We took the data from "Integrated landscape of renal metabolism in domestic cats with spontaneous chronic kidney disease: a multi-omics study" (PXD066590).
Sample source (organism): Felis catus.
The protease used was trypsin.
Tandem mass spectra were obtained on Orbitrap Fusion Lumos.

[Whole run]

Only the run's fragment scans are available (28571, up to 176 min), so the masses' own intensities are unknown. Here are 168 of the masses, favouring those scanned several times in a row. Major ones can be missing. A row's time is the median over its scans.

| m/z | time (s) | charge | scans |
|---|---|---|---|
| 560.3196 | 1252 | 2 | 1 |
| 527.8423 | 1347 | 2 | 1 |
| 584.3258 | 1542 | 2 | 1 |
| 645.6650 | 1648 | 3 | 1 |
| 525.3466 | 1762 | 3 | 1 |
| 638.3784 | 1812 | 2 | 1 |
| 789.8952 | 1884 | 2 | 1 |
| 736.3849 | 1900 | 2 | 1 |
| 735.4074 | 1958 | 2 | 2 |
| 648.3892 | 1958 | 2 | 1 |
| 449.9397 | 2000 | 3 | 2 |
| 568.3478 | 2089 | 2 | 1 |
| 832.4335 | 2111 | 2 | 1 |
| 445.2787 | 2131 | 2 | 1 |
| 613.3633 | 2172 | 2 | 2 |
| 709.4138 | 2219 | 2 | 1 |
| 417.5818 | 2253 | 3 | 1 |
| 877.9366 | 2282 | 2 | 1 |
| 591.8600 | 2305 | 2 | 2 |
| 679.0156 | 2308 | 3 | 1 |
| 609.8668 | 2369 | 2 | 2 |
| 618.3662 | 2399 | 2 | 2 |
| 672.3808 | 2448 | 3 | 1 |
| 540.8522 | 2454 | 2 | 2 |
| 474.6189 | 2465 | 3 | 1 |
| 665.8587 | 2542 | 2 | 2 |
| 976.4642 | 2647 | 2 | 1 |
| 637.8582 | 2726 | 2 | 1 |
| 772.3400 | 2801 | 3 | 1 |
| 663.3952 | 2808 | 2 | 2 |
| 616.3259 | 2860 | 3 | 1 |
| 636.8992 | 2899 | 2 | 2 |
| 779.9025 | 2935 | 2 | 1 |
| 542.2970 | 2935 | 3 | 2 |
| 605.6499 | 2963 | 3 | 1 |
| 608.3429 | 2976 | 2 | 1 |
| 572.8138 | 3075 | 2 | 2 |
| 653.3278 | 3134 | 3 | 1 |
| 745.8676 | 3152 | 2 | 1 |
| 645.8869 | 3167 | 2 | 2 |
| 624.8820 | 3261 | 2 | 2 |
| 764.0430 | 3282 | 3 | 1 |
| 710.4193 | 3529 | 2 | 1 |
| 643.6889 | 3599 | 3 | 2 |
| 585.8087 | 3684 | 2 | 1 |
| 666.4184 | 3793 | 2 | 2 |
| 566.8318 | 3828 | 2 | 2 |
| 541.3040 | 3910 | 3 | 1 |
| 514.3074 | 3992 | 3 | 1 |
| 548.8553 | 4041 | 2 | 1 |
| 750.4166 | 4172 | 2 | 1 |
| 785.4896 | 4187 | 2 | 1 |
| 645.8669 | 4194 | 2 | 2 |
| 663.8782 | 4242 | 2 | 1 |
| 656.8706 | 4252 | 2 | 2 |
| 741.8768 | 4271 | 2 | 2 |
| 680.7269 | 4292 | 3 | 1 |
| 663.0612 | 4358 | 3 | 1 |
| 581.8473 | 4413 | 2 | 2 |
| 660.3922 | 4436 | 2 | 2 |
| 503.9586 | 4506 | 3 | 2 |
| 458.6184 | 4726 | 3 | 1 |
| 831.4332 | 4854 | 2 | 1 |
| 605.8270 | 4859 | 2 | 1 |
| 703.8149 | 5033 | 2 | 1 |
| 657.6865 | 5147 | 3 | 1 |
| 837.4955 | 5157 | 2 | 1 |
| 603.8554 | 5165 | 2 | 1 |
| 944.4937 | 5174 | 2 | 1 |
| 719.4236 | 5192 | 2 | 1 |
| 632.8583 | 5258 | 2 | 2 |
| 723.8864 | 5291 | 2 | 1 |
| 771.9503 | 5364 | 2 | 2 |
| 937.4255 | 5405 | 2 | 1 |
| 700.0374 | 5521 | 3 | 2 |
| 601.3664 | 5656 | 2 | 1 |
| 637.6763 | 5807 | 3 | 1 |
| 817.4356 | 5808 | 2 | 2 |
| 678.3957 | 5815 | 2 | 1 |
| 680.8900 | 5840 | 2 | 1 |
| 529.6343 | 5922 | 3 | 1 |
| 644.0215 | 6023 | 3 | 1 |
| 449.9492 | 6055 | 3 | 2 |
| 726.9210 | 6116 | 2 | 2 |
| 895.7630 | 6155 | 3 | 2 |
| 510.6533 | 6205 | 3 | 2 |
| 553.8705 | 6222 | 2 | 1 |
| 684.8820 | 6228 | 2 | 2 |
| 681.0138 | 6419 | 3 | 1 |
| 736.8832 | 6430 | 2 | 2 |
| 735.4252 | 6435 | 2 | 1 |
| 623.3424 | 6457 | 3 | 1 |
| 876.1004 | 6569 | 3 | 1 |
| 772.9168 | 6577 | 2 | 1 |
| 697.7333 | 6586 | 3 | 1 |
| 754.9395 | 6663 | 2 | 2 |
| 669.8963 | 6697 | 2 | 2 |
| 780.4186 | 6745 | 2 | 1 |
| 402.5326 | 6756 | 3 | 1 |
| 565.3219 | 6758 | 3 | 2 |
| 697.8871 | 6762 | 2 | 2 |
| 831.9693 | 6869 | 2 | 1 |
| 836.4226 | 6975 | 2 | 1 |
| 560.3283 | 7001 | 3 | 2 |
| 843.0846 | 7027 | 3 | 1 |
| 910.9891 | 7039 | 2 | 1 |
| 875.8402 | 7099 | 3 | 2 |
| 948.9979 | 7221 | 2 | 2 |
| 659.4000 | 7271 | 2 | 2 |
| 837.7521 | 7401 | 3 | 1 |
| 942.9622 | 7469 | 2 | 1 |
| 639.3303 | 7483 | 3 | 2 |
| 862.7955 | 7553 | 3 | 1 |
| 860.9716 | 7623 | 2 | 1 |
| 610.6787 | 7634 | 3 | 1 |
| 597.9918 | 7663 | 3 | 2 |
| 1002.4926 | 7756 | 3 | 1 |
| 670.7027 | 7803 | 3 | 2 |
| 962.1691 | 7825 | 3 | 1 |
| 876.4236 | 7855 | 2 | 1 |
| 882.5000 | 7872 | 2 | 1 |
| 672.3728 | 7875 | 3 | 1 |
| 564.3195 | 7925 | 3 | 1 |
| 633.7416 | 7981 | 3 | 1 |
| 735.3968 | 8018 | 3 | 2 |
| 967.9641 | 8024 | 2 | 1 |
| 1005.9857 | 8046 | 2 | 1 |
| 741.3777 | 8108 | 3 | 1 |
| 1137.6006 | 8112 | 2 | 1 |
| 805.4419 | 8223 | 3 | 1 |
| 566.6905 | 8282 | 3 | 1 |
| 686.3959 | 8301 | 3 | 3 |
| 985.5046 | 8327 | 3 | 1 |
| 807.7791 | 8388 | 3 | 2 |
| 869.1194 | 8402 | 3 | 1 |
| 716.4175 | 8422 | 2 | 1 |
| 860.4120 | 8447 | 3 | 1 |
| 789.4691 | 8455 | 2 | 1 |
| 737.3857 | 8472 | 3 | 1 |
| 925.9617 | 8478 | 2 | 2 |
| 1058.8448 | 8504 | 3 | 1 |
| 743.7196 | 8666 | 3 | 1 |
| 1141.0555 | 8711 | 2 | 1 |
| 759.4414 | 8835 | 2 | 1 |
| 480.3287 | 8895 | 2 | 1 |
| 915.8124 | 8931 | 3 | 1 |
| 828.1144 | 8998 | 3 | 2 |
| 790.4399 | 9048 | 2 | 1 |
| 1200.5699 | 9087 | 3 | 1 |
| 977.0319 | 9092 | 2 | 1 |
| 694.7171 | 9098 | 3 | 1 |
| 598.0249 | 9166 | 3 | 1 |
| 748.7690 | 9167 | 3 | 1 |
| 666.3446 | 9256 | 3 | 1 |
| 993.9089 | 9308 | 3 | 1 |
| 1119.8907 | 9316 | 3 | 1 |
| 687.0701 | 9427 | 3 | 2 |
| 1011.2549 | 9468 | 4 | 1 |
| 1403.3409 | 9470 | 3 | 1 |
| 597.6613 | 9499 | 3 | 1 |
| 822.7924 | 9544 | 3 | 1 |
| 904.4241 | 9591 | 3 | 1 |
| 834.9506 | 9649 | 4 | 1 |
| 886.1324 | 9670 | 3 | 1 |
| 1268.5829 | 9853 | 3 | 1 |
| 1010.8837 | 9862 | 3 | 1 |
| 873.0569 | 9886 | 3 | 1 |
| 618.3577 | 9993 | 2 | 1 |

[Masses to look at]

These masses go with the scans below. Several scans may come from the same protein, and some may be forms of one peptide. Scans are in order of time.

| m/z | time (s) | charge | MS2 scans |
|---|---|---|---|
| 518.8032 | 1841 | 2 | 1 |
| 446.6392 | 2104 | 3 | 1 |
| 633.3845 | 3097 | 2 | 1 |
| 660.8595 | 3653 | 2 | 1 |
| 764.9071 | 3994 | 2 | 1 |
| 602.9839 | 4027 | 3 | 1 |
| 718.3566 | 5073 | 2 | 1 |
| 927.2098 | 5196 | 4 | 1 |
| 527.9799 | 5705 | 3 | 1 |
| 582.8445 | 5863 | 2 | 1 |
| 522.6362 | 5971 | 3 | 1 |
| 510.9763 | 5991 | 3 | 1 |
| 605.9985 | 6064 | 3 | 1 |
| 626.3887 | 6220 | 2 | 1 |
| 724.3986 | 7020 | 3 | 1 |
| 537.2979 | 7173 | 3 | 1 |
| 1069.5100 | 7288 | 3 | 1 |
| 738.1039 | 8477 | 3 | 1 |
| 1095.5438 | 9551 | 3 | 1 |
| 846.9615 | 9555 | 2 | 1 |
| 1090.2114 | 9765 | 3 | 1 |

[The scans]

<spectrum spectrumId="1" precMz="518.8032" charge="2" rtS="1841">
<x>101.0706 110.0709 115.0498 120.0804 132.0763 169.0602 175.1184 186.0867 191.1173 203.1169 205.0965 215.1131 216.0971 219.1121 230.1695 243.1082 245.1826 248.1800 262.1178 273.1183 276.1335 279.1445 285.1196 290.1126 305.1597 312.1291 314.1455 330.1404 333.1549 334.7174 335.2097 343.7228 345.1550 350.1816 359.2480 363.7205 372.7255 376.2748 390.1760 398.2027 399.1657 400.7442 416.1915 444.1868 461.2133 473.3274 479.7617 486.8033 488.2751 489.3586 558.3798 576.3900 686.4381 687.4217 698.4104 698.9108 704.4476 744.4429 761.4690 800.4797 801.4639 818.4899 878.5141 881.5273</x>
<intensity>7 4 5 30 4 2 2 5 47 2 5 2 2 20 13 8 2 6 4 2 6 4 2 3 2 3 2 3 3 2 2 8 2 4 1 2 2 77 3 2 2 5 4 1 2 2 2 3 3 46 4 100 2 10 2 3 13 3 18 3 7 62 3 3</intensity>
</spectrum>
Interpreted peaks: y3 576.3900, y1 376.2748, y6 818.4899, a2 191.1173, y2 489.3586, immonium F 120.0804, b2 219.1121, y5 761.4690, tag ion 230.1695, y4 704.4476, y4-NH3 687.4217, internal GGQ 243.1082, y4-H2O++ 343.7228, y6-NH3 801.4639, immonium Q 101.0706, b3 276.1335, internal FG 205.0965, y6-H2O++ 400.7442, internal GQ 186.0867, internal GG 115.0498, y3-H2O 558.3798, internal FGG 262.1178, internal GGQS 330.1404, y6-H2O 800.4797, internal FGGQ 390.1760, b4 333.1549, y5-NH3 744.4429, a4 305.1597, y4-H2O 686.4381, y5-NH3++ 372.7255, internal QS 216.0971, internal GQS 273.1183, b5 461.2133, y1-NH3 359.2480, b5-NH3 444.1868
Sequence: AFGGQSLK[TMT6plex]
Chance of being right: 99%

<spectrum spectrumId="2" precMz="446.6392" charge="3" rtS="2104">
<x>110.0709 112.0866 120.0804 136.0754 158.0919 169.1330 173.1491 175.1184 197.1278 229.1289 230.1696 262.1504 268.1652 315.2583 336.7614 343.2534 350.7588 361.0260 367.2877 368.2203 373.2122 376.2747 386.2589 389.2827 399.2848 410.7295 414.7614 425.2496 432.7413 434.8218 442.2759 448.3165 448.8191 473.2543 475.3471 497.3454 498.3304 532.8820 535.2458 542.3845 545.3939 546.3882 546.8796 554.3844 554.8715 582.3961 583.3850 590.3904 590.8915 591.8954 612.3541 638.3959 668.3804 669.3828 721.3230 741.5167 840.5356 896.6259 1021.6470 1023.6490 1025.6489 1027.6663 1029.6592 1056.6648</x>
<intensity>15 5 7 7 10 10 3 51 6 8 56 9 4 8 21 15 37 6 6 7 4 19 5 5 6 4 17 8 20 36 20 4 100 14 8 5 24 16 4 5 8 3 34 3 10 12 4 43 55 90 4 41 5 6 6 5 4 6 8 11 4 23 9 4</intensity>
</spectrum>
Interpreted peaks: b4++ 448.8191, tag ion 230.1696, y1 175.1184, y6 638.3959, b2++ 350.7588, b6++ 546.8796, y7++ 498.3304, y4 442.2759, b1 343.2534, b7++ 582.3961, y1-NH3 158.0919, a1 315.2583, y4-NH3 425.2496, y2-NH3 229.1289, b3++ 399.2848, b4 896.6259, b5++ 497.3454, immonium R-NH3 112.0866, internal PVA 268.1652, internal K[TMT6plex]PV 554.3844
Sequence: [TMT6plex]-LK[TMT6plex]PVPVAR
Chance of being right: 99%

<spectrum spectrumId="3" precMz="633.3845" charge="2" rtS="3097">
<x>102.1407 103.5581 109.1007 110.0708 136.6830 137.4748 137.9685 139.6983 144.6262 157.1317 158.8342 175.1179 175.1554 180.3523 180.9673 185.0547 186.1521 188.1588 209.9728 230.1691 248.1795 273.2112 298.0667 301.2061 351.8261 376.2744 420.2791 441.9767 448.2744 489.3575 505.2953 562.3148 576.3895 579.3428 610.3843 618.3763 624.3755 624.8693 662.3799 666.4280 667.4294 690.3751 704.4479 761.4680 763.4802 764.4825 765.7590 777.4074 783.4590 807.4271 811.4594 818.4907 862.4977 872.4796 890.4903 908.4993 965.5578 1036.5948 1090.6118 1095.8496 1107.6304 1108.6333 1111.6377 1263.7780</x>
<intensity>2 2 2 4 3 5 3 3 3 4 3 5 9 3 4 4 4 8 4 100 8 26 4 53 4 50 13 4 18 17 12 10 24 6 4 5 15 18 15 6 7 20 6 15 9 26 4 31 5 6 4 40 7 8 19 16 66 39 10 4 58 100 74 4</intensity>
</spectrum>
Compared with scan 1, this peptide measures about 229.16 Da heavier. The peaks in common include scan 1's y1, y2, y3, y4, y5 and y6. Moved by the same mass: scan 1's b2 to 448.2744, b3 to 505.2953, b4 to 562.3148, b5 to 690.3751.
Interpreted peaks: tag ion 230.1691, y7 965.5578, b1 301.2061, y1 376.2744, y6 818.4907, b6 777.4074, a1 273.2112, y3 576.3895, b5 690.3751, b7 890.4903, b2 448.2744, parent-NH3++ 624.8693, y2 489.3575, y5 761.4680, a5 662.3799, parent-H2O++ 624.3755, a2 420.2791, b3 505.2953, b4 562.3148, b7-H2O 872.4796, a7 862.4977, y4 704.4479
Sequence: [TMT6plex]-AFGGQSLK[TMT6plex]
Chance of being right: 99%

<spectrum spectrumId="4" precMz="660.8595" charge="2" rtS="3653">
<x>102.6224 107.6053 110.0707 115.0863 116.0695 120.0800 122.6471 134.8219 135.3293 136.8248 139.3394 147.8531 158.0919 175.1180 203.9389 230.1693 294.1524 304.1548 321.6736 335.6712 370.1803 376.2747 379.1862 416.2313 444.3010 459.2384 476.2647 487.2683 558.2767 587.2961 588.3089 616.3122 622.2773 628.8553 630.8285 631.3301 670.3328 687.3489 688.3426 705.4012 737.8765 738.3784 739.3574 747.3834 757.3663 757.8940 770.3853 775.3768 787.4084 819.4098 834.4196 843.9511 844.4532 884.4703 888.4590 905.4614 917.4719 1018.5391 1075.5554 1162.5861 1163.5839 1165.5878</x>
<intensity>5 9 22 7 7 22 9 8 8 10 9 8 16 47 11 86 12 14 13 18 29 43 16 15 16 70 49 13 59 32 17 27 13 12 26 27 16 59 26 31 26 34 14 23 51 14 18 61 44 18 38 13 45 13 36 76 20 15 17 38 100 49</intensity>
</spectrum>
Interpreted peaks: tag ion 230.1693, b7 905.4614, b5 687.3489, y1 175.1180, b6 834.4196, y9-NH3 888.4590, y7 705.4012, b4 616.3122, immonium F 120.0800, b9 1075.5554, y1-NH3 158.0919, b2 416.2313, b8 1018.5391, b3 487.2683
Sequence: [TMT6plex]-GEAEAFAIGAR
Chance of being right: 99%

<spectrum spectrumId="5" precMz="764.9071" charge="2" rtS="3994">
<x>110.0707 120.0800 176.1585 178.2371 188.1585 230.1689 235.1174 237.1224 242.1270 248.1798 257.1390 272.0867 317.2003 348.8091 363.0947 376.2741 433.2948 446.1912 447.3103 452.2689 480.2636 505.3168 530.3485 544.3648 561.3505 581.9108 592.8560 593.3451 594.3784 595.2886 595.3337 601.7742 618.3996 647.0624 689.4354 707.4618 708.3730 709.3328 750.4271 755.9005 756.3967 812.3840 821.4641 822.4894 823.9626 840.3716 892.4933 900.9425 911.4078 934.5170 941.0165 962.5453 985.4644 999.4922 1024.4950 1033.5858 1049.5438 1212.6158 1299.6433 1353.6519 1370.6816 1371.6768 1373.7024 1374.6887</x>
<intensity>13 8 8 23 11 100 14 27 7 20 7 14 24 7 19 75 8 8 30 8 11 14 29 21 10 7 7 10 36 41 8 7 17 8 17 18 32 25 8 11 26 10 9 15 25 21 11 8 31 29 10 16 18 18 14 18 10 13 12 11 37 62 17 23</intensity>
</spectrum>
Interpreted peaks: tag ion 230.1689, y1 376.2741, b3 595.2886, b6 911.4078, y6 934.5170, parent-NH3++ 756.3967, b4 709.3328, b1 317.2003, b5 840.3716, y3 618.3996, y4 689.4354, b7 1024.4950, y2 505.3168, y8 1212.6158, parent-H2O++ 755.9005, b2 480.2636, y7 1049.5438, a2 452.2689
Sequence: [TMT6plex]-SYN[Deamidated]NMALEK[TMT6plex]
Chance of being right: 99%

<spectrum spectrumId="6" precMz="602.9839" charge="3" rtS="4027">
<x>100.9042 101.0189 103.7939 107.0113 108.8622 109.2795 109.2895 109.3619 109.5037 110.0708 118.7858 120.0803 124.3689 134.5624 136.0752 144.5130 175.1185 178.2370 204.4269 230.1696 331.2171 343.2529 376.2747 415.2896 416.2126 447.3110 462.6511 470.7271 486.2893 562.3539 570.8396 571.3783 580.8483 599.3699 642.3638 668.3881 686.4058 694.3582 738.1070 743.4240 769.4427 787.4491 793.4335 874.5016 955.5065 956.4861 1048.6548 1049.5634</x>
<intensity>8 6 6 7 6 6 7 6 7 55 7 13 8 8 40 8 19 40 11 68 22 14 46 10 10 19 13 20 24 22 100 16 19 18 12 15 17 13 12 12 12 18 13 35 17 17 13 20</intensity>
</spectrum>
Interpreted peaks: tag ion 230.1696, immonium H 110.0708, immonium Y 136.0752, b3 486.2893, b8 1049.5634, y1 175.1185, b4 599.3699, b6 787.4491, y8-CH4SO 956.4861, b5 686.4058, a4 571.3783, b5-H2O 668.3881, y6-CH4SO 694.3582, y7-CH4SO 793.4335, b6-H2O 769.4427
Sequence: [TMT6plex]-AQGLSTYVM[Oxidation]DAHIR
Chance of being right: 90%

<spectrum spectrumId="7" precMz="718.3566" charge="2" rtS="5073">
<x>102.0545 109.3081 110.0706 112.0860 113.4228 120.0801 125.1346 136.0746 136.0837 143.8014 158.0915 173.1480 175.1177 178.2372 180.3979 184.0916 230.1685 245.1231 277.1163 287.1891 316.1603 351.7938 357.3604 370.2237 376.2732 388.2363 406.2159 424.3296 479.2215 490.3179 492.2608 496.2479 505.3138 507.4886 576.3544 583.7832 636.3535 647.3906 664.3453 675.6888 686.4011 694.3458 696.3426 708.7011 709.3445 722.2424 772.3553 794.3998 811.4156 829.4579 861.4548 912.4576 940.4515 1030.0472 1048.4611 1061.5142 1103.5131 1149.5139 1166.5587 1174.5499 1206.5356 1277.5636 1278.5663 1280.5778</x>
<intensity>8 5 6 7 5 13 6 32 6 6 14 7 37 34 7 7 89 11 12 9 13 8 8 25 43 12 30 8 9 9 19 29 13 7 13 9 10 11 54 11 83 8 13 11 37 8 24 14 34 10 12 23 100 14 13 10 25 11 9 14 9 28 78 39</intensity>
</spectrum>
Interpreted peaks: b6 940.4515, tag ion 230.1685, b4 664.3453, parent-H2O++ 709.3445, y1 175.1177, b5 811.4156, immonium Y 136.0746, y4 496.2479, b7 1103.5131, b2-H2O 370.2237, y6 772.3553, a6 912.4576, b8 1174.5499, y1-NH3 158.0915, y3-NH3 316.1603, immonium F 120.0801, y8 1048.4611, internal FE 277.1163, b2 388.2363, y2-NH3 245.1231, y9 1149.5139, a4 636.3535, y4-NH3 479.2215, b1 287.1891, immonium E 102.0545, immonium R-NH3 112.0860
Sequence: [TMT6plex]-GTFEFEYASR
Chance of being right: 99%

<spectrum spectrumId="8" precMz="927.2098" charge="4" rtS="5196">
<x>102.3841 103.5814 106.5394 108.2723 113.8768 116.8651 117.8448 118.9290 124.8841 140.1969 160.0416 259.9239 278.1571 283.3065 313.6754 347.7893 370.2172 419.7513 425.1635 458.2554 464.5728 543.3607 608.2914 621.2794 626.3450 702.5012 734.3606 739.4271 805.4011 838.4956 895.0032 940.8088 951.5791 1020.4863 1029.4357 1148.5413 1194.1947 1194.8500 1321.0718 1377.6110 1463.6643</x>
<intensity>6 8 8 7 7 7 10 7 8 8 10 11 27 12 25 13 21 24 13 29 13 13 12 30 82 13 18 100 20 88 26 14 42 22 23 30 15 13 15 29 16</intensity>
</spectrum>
Interpreted peaks: no assignments
Sequence: no reliable match

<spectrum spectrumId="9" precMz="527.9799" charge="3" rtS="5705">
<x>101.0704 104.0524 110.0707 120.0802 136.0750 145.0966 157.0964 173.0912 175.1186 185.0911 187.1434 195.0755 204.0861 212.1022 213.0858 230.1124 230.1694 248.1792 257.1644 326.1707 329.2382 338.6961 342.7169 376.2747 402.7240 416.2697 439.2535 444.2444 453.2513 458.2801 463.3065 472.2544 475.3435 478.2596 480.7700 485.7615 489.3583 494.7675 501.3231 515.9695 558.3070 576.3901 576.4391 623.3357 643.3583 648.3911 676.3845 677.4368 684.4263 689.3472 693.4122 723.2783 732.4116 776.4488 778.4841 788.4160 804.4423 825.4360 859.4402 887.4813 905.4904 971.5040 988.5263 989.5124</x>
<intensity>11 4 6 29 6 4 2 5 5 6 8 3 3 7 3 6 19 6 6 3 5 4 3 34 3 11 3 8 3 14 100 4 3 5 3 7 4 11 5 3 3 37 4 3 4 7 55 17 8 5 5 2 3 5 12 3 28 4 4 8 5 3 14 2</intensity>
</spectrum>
Interpreted peaks: y2 463.3065, b4 676.3845, y3 576.3901, y1 376.2747, immonium F 120.0802, b5 804.4423, tag ion 230.1694, y4 677.4368, b7-H2O 988.5263, b2 458.2801, y5 778.4841, immonium Q 101.0704, internal QTTI 444.2444, b6-H2O 887.4813, a4 648.3911, internal QT-H2O 212.1022, internal QT 230.1124, a5 776.4488, b6 905.4904, a3 501.3231, b1 329.2382, b7-NH3 989.5124
Sequence: [TMT6plex]-VEAFQTTISK[TMT6plex]
Chance of being right: 99%

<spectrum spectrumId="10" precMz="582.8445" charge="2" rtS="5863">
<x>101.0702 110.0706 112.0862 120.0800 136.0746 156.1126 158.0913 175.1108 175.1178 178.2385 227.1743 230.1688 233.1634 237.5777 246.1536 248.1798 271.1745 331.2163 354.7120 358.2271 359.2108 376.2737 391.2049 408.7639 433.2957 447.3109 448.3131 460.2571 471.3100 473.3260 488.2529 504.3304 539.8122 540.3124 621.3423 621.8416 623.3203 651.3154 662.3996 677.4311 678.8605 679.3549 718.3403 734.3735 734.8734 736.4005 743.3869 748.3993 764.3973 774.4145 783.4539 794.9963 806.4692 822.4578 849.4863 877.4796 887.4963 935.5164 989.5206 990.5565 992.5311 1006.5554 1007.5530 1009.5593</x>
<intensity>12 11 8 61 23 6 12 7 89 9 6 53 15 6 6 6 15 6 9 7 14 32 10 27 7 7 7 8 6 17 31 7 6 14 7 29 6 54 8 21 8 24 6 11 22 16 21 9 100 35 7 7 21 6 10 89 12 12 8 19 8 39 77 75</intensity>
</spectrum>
Interpreted peaks: b4 764.3973, y1 175.1178, b5 877.4796, b3 651.3154, tag ion 230.1688, b2 488.2529, immonium Y 136.0746, y6 806.4692, y5 677.4311, b6 990.5565, a4 736.4005, y2-NH3 271.1745, b1 359.2108, y1-NH3 158.0913, a5 849.4863, immonium R-NH3 112.0862, a2 460.2571, a1 331.2163, a3 623.3203
Sequence: [TMT6plex]-EEYLLLR
Chance of being right: 99%

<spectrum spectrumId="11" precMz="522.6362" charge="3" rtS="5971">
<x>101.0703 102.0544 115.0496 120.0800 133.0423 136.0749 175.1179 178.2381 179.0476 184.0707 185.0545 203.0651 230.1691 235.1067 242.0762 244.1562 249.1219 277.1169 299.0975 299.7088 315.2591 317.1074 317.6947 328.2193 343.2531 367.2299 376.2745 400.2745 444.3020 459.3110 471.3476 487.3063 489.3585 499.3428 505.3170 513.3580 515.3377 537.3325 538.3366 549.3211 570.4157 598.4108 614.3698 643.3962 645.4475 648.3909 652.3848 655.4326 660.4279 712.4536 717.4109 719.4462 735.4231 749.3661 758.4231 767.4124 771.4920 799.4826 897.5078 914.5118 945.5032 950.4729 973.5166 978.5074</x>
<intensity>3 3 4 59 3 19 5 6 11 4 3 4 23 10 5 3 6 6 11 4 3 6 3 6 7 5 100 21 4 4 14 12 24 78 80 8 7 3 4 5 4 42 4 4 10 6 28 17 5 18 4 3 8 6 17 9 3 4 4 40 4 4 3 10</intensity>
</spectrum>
Interpreted peaks: y1 376.2745, y2 505.3170, b3 499.3428, immonium F 120.0800, b4 598.4108, b8 914.5118, y3 652.3848, tag ion 230.1691, b2 400.2745, b6 712.4536, b5 655.4326, a3 471.3476, y2-H2O 487.3063, y4 767.4124, b1 343.2531, internal FE-CO 249.1219, internal FE 277.1169, internal GGSD 317.1074, b7 799.4826, a4 570.4157, y7-H2O 950.4729, internal GG 115.0496, internal SD 203.0651, a1 315.2591, immonium E 102.0544, y2-H2O++ 244.1562, a7 771.4920, y3-H2O++ 317.6947, internal SD-H2O 185.0545
Sequence: [TMT6plex]-IGVVGGSDFEK[TMT6plex]
Chance of being right: 99%

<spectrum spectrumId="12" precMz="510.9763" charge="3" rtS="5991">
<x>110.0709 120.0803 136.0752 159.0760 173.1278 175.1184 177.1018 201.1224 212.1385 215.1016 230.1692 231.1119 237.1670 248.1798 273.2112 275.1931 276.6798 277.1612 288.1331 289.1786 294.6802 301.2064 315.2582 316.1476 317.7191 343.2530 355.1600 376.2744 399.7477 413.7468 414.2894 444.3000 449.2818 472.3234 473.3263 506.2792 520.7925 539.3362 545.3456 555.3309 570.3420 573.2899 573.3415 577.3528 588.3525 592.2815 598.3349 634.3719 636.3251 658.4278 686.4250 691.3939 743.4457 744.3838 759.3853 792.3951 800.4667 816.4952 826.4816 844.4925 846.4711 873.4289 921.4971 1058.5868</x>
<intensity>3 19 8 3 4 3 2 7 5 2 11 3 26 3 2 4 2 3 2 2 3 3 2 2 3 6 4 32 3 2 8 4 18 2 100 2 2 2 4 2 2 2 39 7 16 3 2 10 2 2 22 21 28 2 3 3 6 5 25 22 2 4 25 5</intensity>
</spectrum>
Interpreted peaks: y2 473.3263, b3 573.3415, y1 376.2744, b5 743.4457, y2++ 237.1670, b6-H2O 826.4816, b6 844.4925, b4 686.4250, y3 588.3525, tag ion 230.1692, internal TV 201.1224, b1 343.2530, b8 1058.5868, a6 816.4952, internal TV-CO 173.1278, b2 444.3000, a3 545.3456, internal GT 159.0760, y3++ 294.6802, internal TVD 316.1476, b3-H2O 555.3309, a4 658.4278, a1 315.2582, internal VD 215.1016, y3-H2O 570.3420
Sequence: [TMT6plex]-LTELGTVDPK[TMT6plex]
Chance of being right: 99%

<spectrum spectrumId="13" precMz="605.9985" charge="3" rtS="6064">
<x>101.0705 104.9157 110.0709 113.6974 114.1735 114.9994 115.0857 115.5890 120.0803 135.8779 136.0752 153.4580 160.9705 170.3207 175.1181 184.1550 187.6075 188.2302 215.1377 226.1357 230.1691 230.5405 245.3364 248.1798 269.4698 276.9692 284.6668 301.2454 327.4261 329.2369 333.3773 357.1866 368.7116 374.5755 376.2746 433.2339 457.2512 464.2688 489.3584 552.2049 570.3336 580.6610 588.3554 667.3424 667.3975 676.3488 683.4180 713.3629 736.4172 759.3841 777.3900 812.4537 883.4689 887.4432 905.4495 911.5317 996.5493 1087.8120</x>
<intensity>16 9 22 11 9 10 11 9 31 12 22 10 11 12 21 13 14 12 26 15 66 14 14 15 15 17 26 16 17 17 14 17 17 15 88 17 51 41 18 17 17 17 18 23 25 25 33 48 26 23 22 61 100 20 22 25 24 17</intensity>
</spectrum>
Interpreted peaks: tag ion 230.1691, y7 812.4537, y4 457.2512, b2 464.2688, y6 683.4180, y8 911.5317, b4 676.3488, b5-H2O 759.3841, b5 777.3900, immonium Y 136.0752, b6 905.4495, y1 175.1181, b6-H2O 887.4432, y5 570.3336, immonium Q 101.0705
Sequence: [TMT6plex]-YAPN[Deamidated]TQVEILPQGR
Chance of being right: 98%

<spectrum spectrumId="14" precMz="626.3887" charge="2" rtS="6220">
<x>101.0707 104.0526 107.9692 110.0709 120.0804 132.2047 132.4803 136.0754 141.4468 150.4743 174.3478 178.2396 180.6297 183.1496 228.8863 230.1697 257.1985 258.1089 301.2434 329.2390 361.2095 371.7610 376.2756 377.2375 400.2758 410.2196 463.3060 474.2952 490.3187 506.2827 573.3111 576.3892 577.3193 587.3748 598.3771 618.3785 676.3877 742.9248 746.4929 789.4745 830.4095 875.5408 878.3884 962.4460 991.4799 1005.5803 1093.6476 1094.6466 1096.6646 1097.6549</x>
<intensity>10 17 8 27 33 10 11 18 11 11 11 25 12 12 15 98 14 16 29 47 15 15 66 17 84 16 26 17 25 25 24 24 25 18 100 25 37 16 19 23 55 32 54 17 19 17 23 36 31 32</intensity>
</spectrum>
Interpreted peaks: tag ion 230.1697, y1 376.2756, b4 676.3877, immonium F 120.0804, y6 875.5408, y2 463.3060, b3 577.3193, b2 506.2827, y3 576.3892, b5 789.4745, y5 746.4929, b1 377.2375
Sequence: [TMT6plex]-FEAVLSK[TMT6plex]
Chance of being right: 99%

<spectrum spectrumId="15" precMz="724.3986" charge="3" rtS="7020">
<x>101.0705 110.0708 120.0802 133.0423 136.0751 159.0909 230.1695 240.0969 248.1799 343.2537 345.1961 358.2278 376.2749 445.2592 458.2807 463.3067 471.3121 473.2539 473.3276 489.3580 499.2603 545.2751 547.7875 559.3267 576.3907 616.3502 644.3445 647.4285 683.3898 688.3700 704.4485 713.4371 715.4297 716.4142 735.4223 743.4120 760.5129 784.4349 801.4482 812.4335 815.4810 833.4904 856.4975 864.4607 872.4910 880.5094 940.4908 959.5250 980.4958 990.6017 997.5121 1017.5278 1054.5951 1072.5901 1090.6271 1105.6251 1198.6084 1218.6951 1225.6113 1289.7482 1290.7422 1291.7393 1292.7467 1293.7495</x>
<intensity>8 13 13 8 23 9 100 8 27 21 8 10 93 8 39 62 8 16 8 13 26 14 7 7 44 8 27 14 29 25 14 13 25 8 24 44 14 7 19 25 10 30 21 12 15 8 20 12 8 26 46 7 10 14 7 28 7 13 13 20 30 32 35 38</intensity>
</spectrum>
Interpreted peaks: tag ion 230.1695, y1 376.2749, y2 463.3067, b7 997.5121, y3 576.3907, y5 833.4904, b4 683.3898, b5 812.4335, b6 940.4908, b2 473.2539, y4 704.4485, b9 1225.6113, y5-H2O 815.4810, a2 445.2592, immonium Q 101.0705, y9++ 616.3502, a5 784.4349
Sequence: [TMT6plex]-NEPLEQGPMIEQLSK[TMT6plex]
Chance of being right: 99%

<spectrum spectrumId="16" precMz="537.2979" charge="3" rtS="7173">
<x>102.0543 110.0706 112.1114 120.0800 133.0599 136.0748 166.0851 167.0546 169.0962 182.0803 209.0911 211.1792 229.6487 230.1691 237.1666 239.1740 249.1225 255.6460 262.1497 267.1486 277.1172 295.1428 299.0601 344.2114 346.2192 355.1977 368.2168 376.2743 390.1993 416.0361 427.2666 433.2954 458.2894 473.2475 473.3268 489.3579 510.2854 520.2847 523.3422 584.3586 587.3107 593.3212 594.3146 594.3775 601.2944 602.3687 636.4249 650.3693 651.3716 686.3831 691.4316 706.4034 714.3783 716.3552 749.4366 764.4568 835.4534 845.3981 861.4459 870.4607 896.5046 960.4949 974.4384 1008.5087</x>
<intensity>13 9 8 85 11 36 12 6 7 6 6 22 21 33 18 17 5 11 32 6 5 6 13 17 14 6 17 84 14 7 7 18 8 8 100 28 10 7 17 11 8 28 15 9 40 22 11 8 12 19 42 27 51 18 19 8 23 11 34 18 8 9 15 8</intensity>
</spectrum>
Interpreted peaks: y2 473.3268, immonium F 120.0800, y1 376.2743, b4 714.3783, b3 601.2944, b5 861.4459, tag ion 230.1691, y3 602.3687, a4 686.3831, y4 749.4366, y2++ 237.1666, b1 344.2114, immonium E 102.0543, y3-H2O 584.3586, b6 1008.5087, y5 896.5046, internal FF-CO 267.1486, internal FF 295.1428, internal FE 277.1172, internal FE-CO 249.1225
Sequence: [TMT6plex]-NPC[Carbamidomethyl]IFFEPK[TMT6plex]
Chance of being right: 99%

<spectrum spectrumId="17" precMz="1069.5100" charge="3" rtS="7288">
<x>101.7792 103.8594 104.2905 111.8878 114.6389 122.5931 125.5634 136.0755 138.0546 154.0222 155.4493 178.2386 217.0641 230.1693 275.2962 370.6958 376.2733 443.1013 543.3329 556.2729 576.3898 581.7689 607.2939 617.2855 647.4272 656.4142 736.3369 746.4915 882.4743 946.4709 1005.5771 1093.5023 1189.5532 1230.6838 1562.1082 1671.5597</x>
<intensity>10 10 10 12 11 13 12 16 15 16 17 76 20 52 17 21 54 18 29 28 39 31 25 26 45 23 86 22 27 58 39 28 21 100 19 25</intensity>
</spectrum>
Interpreted peaks: y11 1230.6838, b4 736.3369, b6 946.4709, y1 376.2733, tag ion 230.1693, y4 647.4272, y3 576.3898, y8 1005.5771, b7 1093.5023, b6-CH4SO 882.4743, b3 607.2939, y5 746.4915, immonium Y 136.0755
Sequence: [TMT6plex]-M[Oxidation]TEEPLM[Oxidation]C[Carbamidomethyl]AYC[Carbamidomethyl]VTEPGAGSDVASIK[TMT6plex]
Chance of being right: 90%

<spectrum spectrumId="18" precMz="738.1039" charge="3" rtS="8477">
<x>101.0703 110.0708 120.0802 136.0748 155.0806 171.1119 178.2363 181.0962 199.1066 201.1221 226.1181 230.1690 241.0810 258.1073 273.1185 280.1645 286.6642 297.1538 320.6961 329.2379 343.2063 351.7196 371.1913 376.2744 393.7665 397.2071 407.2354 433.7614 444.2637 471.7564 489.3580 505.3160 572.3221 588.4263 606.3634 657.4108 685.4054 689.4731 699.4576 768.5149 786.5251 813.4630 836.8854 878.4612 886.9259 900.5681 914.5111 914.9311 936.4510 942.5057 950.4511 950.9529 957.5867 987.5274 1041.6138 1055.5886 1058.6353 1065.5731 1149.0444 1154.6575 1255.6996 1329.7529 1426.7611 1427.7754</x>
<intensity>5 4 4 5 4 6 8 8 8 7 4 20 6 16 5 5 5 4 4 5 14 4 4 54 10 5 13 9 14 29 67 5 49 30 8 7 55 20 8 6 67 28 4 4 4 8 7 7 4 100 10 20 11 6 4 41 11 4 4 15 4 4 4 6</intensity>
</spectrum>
Interpreted peaks: b6 942.5057, y5 786.5251, y2 489.3580, b4 685.4054, y1 376.2744, b3 572.3221, b7 1055.5886, y3 588.4263, b5 813.4630, tag ion 230.1690, y4 689.4731, internal QE 258.1073, b8 1154.6575, b2 444.2637, y7 957.5867, y8 1058.6353, y5++ 393.7665, y6 900.5681, internal PT-H2O 181.0962, internal PT 199.1066, a4 657.4108, internal VT 201.1221, a6 914.5111, y5-H2O 768.5149, b11 13C 1427.7754, internal PT-CO 171.1119, internal TGN 273.1185, b1 329.2379, immonium Q 101.0703, b11 1426.7611, b9 1255.6996, y8-NH3 1041.6138, internal IQE 371.1913
Sequence: [TMT6plex]-VDQIQEIVTGNPTVIK[TMT6plex]
Chance of being right: 99%

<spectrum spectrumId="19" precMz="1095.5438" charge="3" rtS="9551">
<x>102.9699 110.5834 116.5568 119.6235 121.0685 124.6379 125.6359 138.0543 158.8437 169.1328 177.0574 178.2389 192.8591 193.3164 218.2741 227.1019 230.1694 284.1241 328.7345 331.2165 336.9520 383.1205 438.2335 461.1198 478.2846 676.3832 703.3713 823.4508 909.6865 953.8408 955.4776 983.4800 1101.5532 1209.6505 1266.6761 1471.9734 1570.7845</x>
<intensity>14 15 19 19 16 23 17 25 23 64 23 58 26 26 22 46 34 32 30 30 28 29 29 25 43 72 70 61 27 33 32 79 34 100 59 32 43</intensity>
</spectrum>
Interpreted peaks: b8 1209.6505, b6 983.4800, b4 676.3832, y6 703.3713, b5 823.4508, b9 1266.6761, y14-CH4SO 1570.7845, b2 478.2846, y10-CH4SO 1101.5532, tag ion 230.1694, internal GPE 284.1241, b1 331.2165
Sequence: [TMT6plex]-TFPTFC[Carbamidomethyl]LLGPEGTPVSWSLM[Oxidation]DQTGEIR
Chance of being right: 90%

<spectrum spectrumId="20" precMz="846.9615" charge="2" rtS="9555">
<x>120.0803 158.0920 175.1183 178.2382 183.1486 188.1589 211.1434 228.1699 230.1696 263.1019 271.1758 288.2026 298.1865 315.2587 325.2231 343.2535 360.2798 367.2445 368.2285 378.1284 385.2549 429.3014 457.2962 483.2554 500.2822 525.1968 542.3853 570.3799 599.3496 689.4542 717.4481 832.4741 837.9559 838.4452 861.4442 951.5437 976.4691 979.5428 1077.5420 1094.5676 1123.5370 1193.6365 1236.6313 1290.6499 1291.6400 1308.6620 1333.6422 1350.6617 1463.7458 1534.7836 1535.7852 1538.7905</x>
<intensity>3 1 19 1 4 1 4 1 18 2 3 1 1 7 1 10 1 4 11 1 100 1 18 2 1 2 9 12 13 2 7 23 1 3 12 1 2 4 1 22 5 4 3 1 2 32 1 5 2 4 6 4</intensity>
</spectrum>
Interpreted peaks: y3 385.2549, b9 1308.6620, b5 832.4741, b7 1094.5676, y1 175.1183, b2 457.2962, tag ion 230.1696, y5 599.3496, y7 861.4442, b3 570.3799, y3-NH3 368.2285, b1 343.2535, a3 542.3853, a1 315.2587, b4 717.4481, y9 1123.5370, y11 1350.6617, internal PL 211.1434, b6 979.5428, b8 1193.6365, internal PL-CO 183.1486, y3-H2O 367.2445, y2-NH3 271.1758, y10 1236.6313, immonium F 120.0803, parent-NH3++ 838.4452, y4-NH3 483.2554, y8 976.4691, a4 689.4542, b9-NH3 1291.6400, internal FD 263.1019, internal FDFD 525.1968, a2 429.3014, y4 500.2822, b7-NH3 1077.5420, y1-NH3 158.0920, y11-NH3 1333.6422, a6 951.5437, b9-H2O 1290.6499, parent-H2O++ 837.9559, y2 288.2026, internal DFD 378.1284
Sequence: [TMT6plex]-LNIFDFDVDPLR
Chance of being right: 99%

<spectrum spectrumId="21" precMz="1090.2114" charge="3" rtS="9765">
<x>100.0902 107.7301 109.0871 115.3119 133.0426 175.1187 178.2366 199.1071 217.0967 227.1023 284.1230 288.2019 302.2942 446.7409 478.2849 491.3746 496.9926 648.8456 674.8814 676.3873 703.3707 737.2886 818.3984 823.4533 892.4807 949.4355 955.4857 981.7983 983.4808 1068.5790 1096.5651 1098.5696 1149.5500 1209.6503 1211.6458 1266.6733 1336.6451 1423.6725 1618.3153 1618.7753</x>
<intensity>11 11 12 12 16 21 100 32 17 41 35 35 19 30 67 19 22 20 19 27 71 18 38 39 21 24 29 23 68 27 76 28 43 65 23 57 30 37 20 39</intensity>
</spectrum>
Relative to scan 19, this peptide measures about 16.00 Da lighter. The peaks in common include scan 19's b2, b4, b5, b6, b8, b9 and y6.
Interpreted peaks: b7 1096.5651, y6 703.3707, b6 983.4808, b2 478.2849, b8 1209.6503, b9 1266.6733, y10 1149.5500, internal PE 227.1023, b5 823.4533, y14 1618.7753, y7 818.3984, y2 288.2019, internal GPE 284.1230, internal PT 199.1071, a6 955.4857, b4 676.3873, y8 949.4355, y1 175.1187, immonium C(cam) 133.0426
Sequence: [TMT6plex]-TFPTFC[Carbamidomethyl]LLGPEGTPVSWSLMDQTGEIR
Chance of being right: 99%

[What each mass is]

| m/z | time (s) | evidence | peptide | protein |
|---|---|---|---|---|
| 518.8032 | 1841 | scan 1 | AFGGQSLK[TMT6plex] | SDHA |
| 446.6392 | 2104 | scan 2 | [TMT6plex]-LK[TMT6plex]PVPVAR | CAPG |
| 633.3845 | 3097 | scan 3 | [TMT6plex]-AFGGQSLK[TMT6plex] | SDHA |
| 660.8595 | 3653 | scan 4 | [TMT6plex]-GEAEAFAIGAR | FLOT1 |
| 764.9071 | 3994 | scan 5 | [TMT6plex]-SYN[Deamidated]NMALEK[TMT6plex] | SLC5A12 |
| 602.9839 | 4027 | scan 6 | [TMT6plex]-AQGLSTYVM[Oxidation]DAHIR | GLYAT |
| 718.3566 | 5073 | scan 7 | [TMT6plex]-GTFEFEYASR | PSPC1 |
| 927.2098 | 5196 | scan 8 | not assigned | - |
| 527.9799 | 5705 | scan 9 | [TMT6plex]-VEAFQTTISK[TMT6plex] | PSME2 |
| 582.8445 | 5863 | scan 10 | [TMT6plex]-EEYLLLR | IQGAP1 |
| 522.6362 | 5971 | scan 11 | [TMT6plex]-IGVVGGSDFEK[TMT6plex] | PMM2 |
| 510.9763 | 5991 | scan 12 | [TMT6plex]-LTELGTVDPK[TMT6plex] | IQGAP1 |
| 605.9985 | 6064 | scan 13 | [TMT6plex]-YAPN[Deamidated]TQVEILPQGR | CAPG |
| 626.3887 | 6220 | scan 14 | [TMT6plex]-FEAVLSK[TMT6plex] | NIBAN2 |
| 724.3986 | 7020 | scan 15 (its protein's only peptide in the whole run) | [TMT6plex]-NEPLEQGPMIEQLSK[TMT6plex] | MRPL42 (rests on one peptide) |
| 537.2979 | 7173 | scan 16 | [TMT6plex]-NPC[Carbamidomethyl]IFFEPK[TMT6plex] | BCKDHB |
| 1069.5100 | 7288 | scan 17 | [TMT6plex]-M[Oxidation]TEEPLM[Oxidation]C[Carbamidomethyl]AYC[Carbamidomethyl]VTEPGAGSDVASIK[TMT6plex] | ALDH1A3 |
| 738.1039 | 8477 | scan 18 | [TMT6plex]-VDQIQEIVTGNPTVIK[TMT6plex] | IQGAP1 |
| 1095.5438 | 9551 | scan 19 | [TMT6plex]-TFPTFC[Carbamidomethyl]LLGPEGTPVSWSLM[Oxidation]DQTGEIR | GLYAT |
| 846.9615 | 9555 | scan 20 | [TMT6plex]-LNIFDFDVDPLR | SLC5A12 |
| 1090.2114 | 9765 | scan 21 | [TMT6plex]-TFPTFC[Carbamidomethyl]LLGPEGTPVSWSLMDQTGEIR | GLYAT |

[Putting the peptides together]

- Scans 2 and 13: 2 peptides of Gelsolin-like domain-containing protein (CAPG, A0ABI7W0S4). These scans cover residues 58-65 and 352-365 of its 378 residues.
- Scans 5 and 20: 2 peptides of Solute carrier family 5 member 12 (SLC5A12, A0ABI7XJU8). These scans cover residues 223-234 and 607-615 of its 619 residues.
- Scans 6, 19 and 21: 2 peptides of Glycine N-acyltransferase-like protein (GLYAT, A0ABI7YFY7). These scans cover residues 202-228 and 238-251 of its 295 residues.
- Scans 10, 12 and 18: 3 peptides of IQ motif containing GTPase activating protein 1 (IQGAP1, A0ABI7Y4J9). These scans cover residues 1018-1024, 1038-1053 and 1466-1475 of its 1657 residues.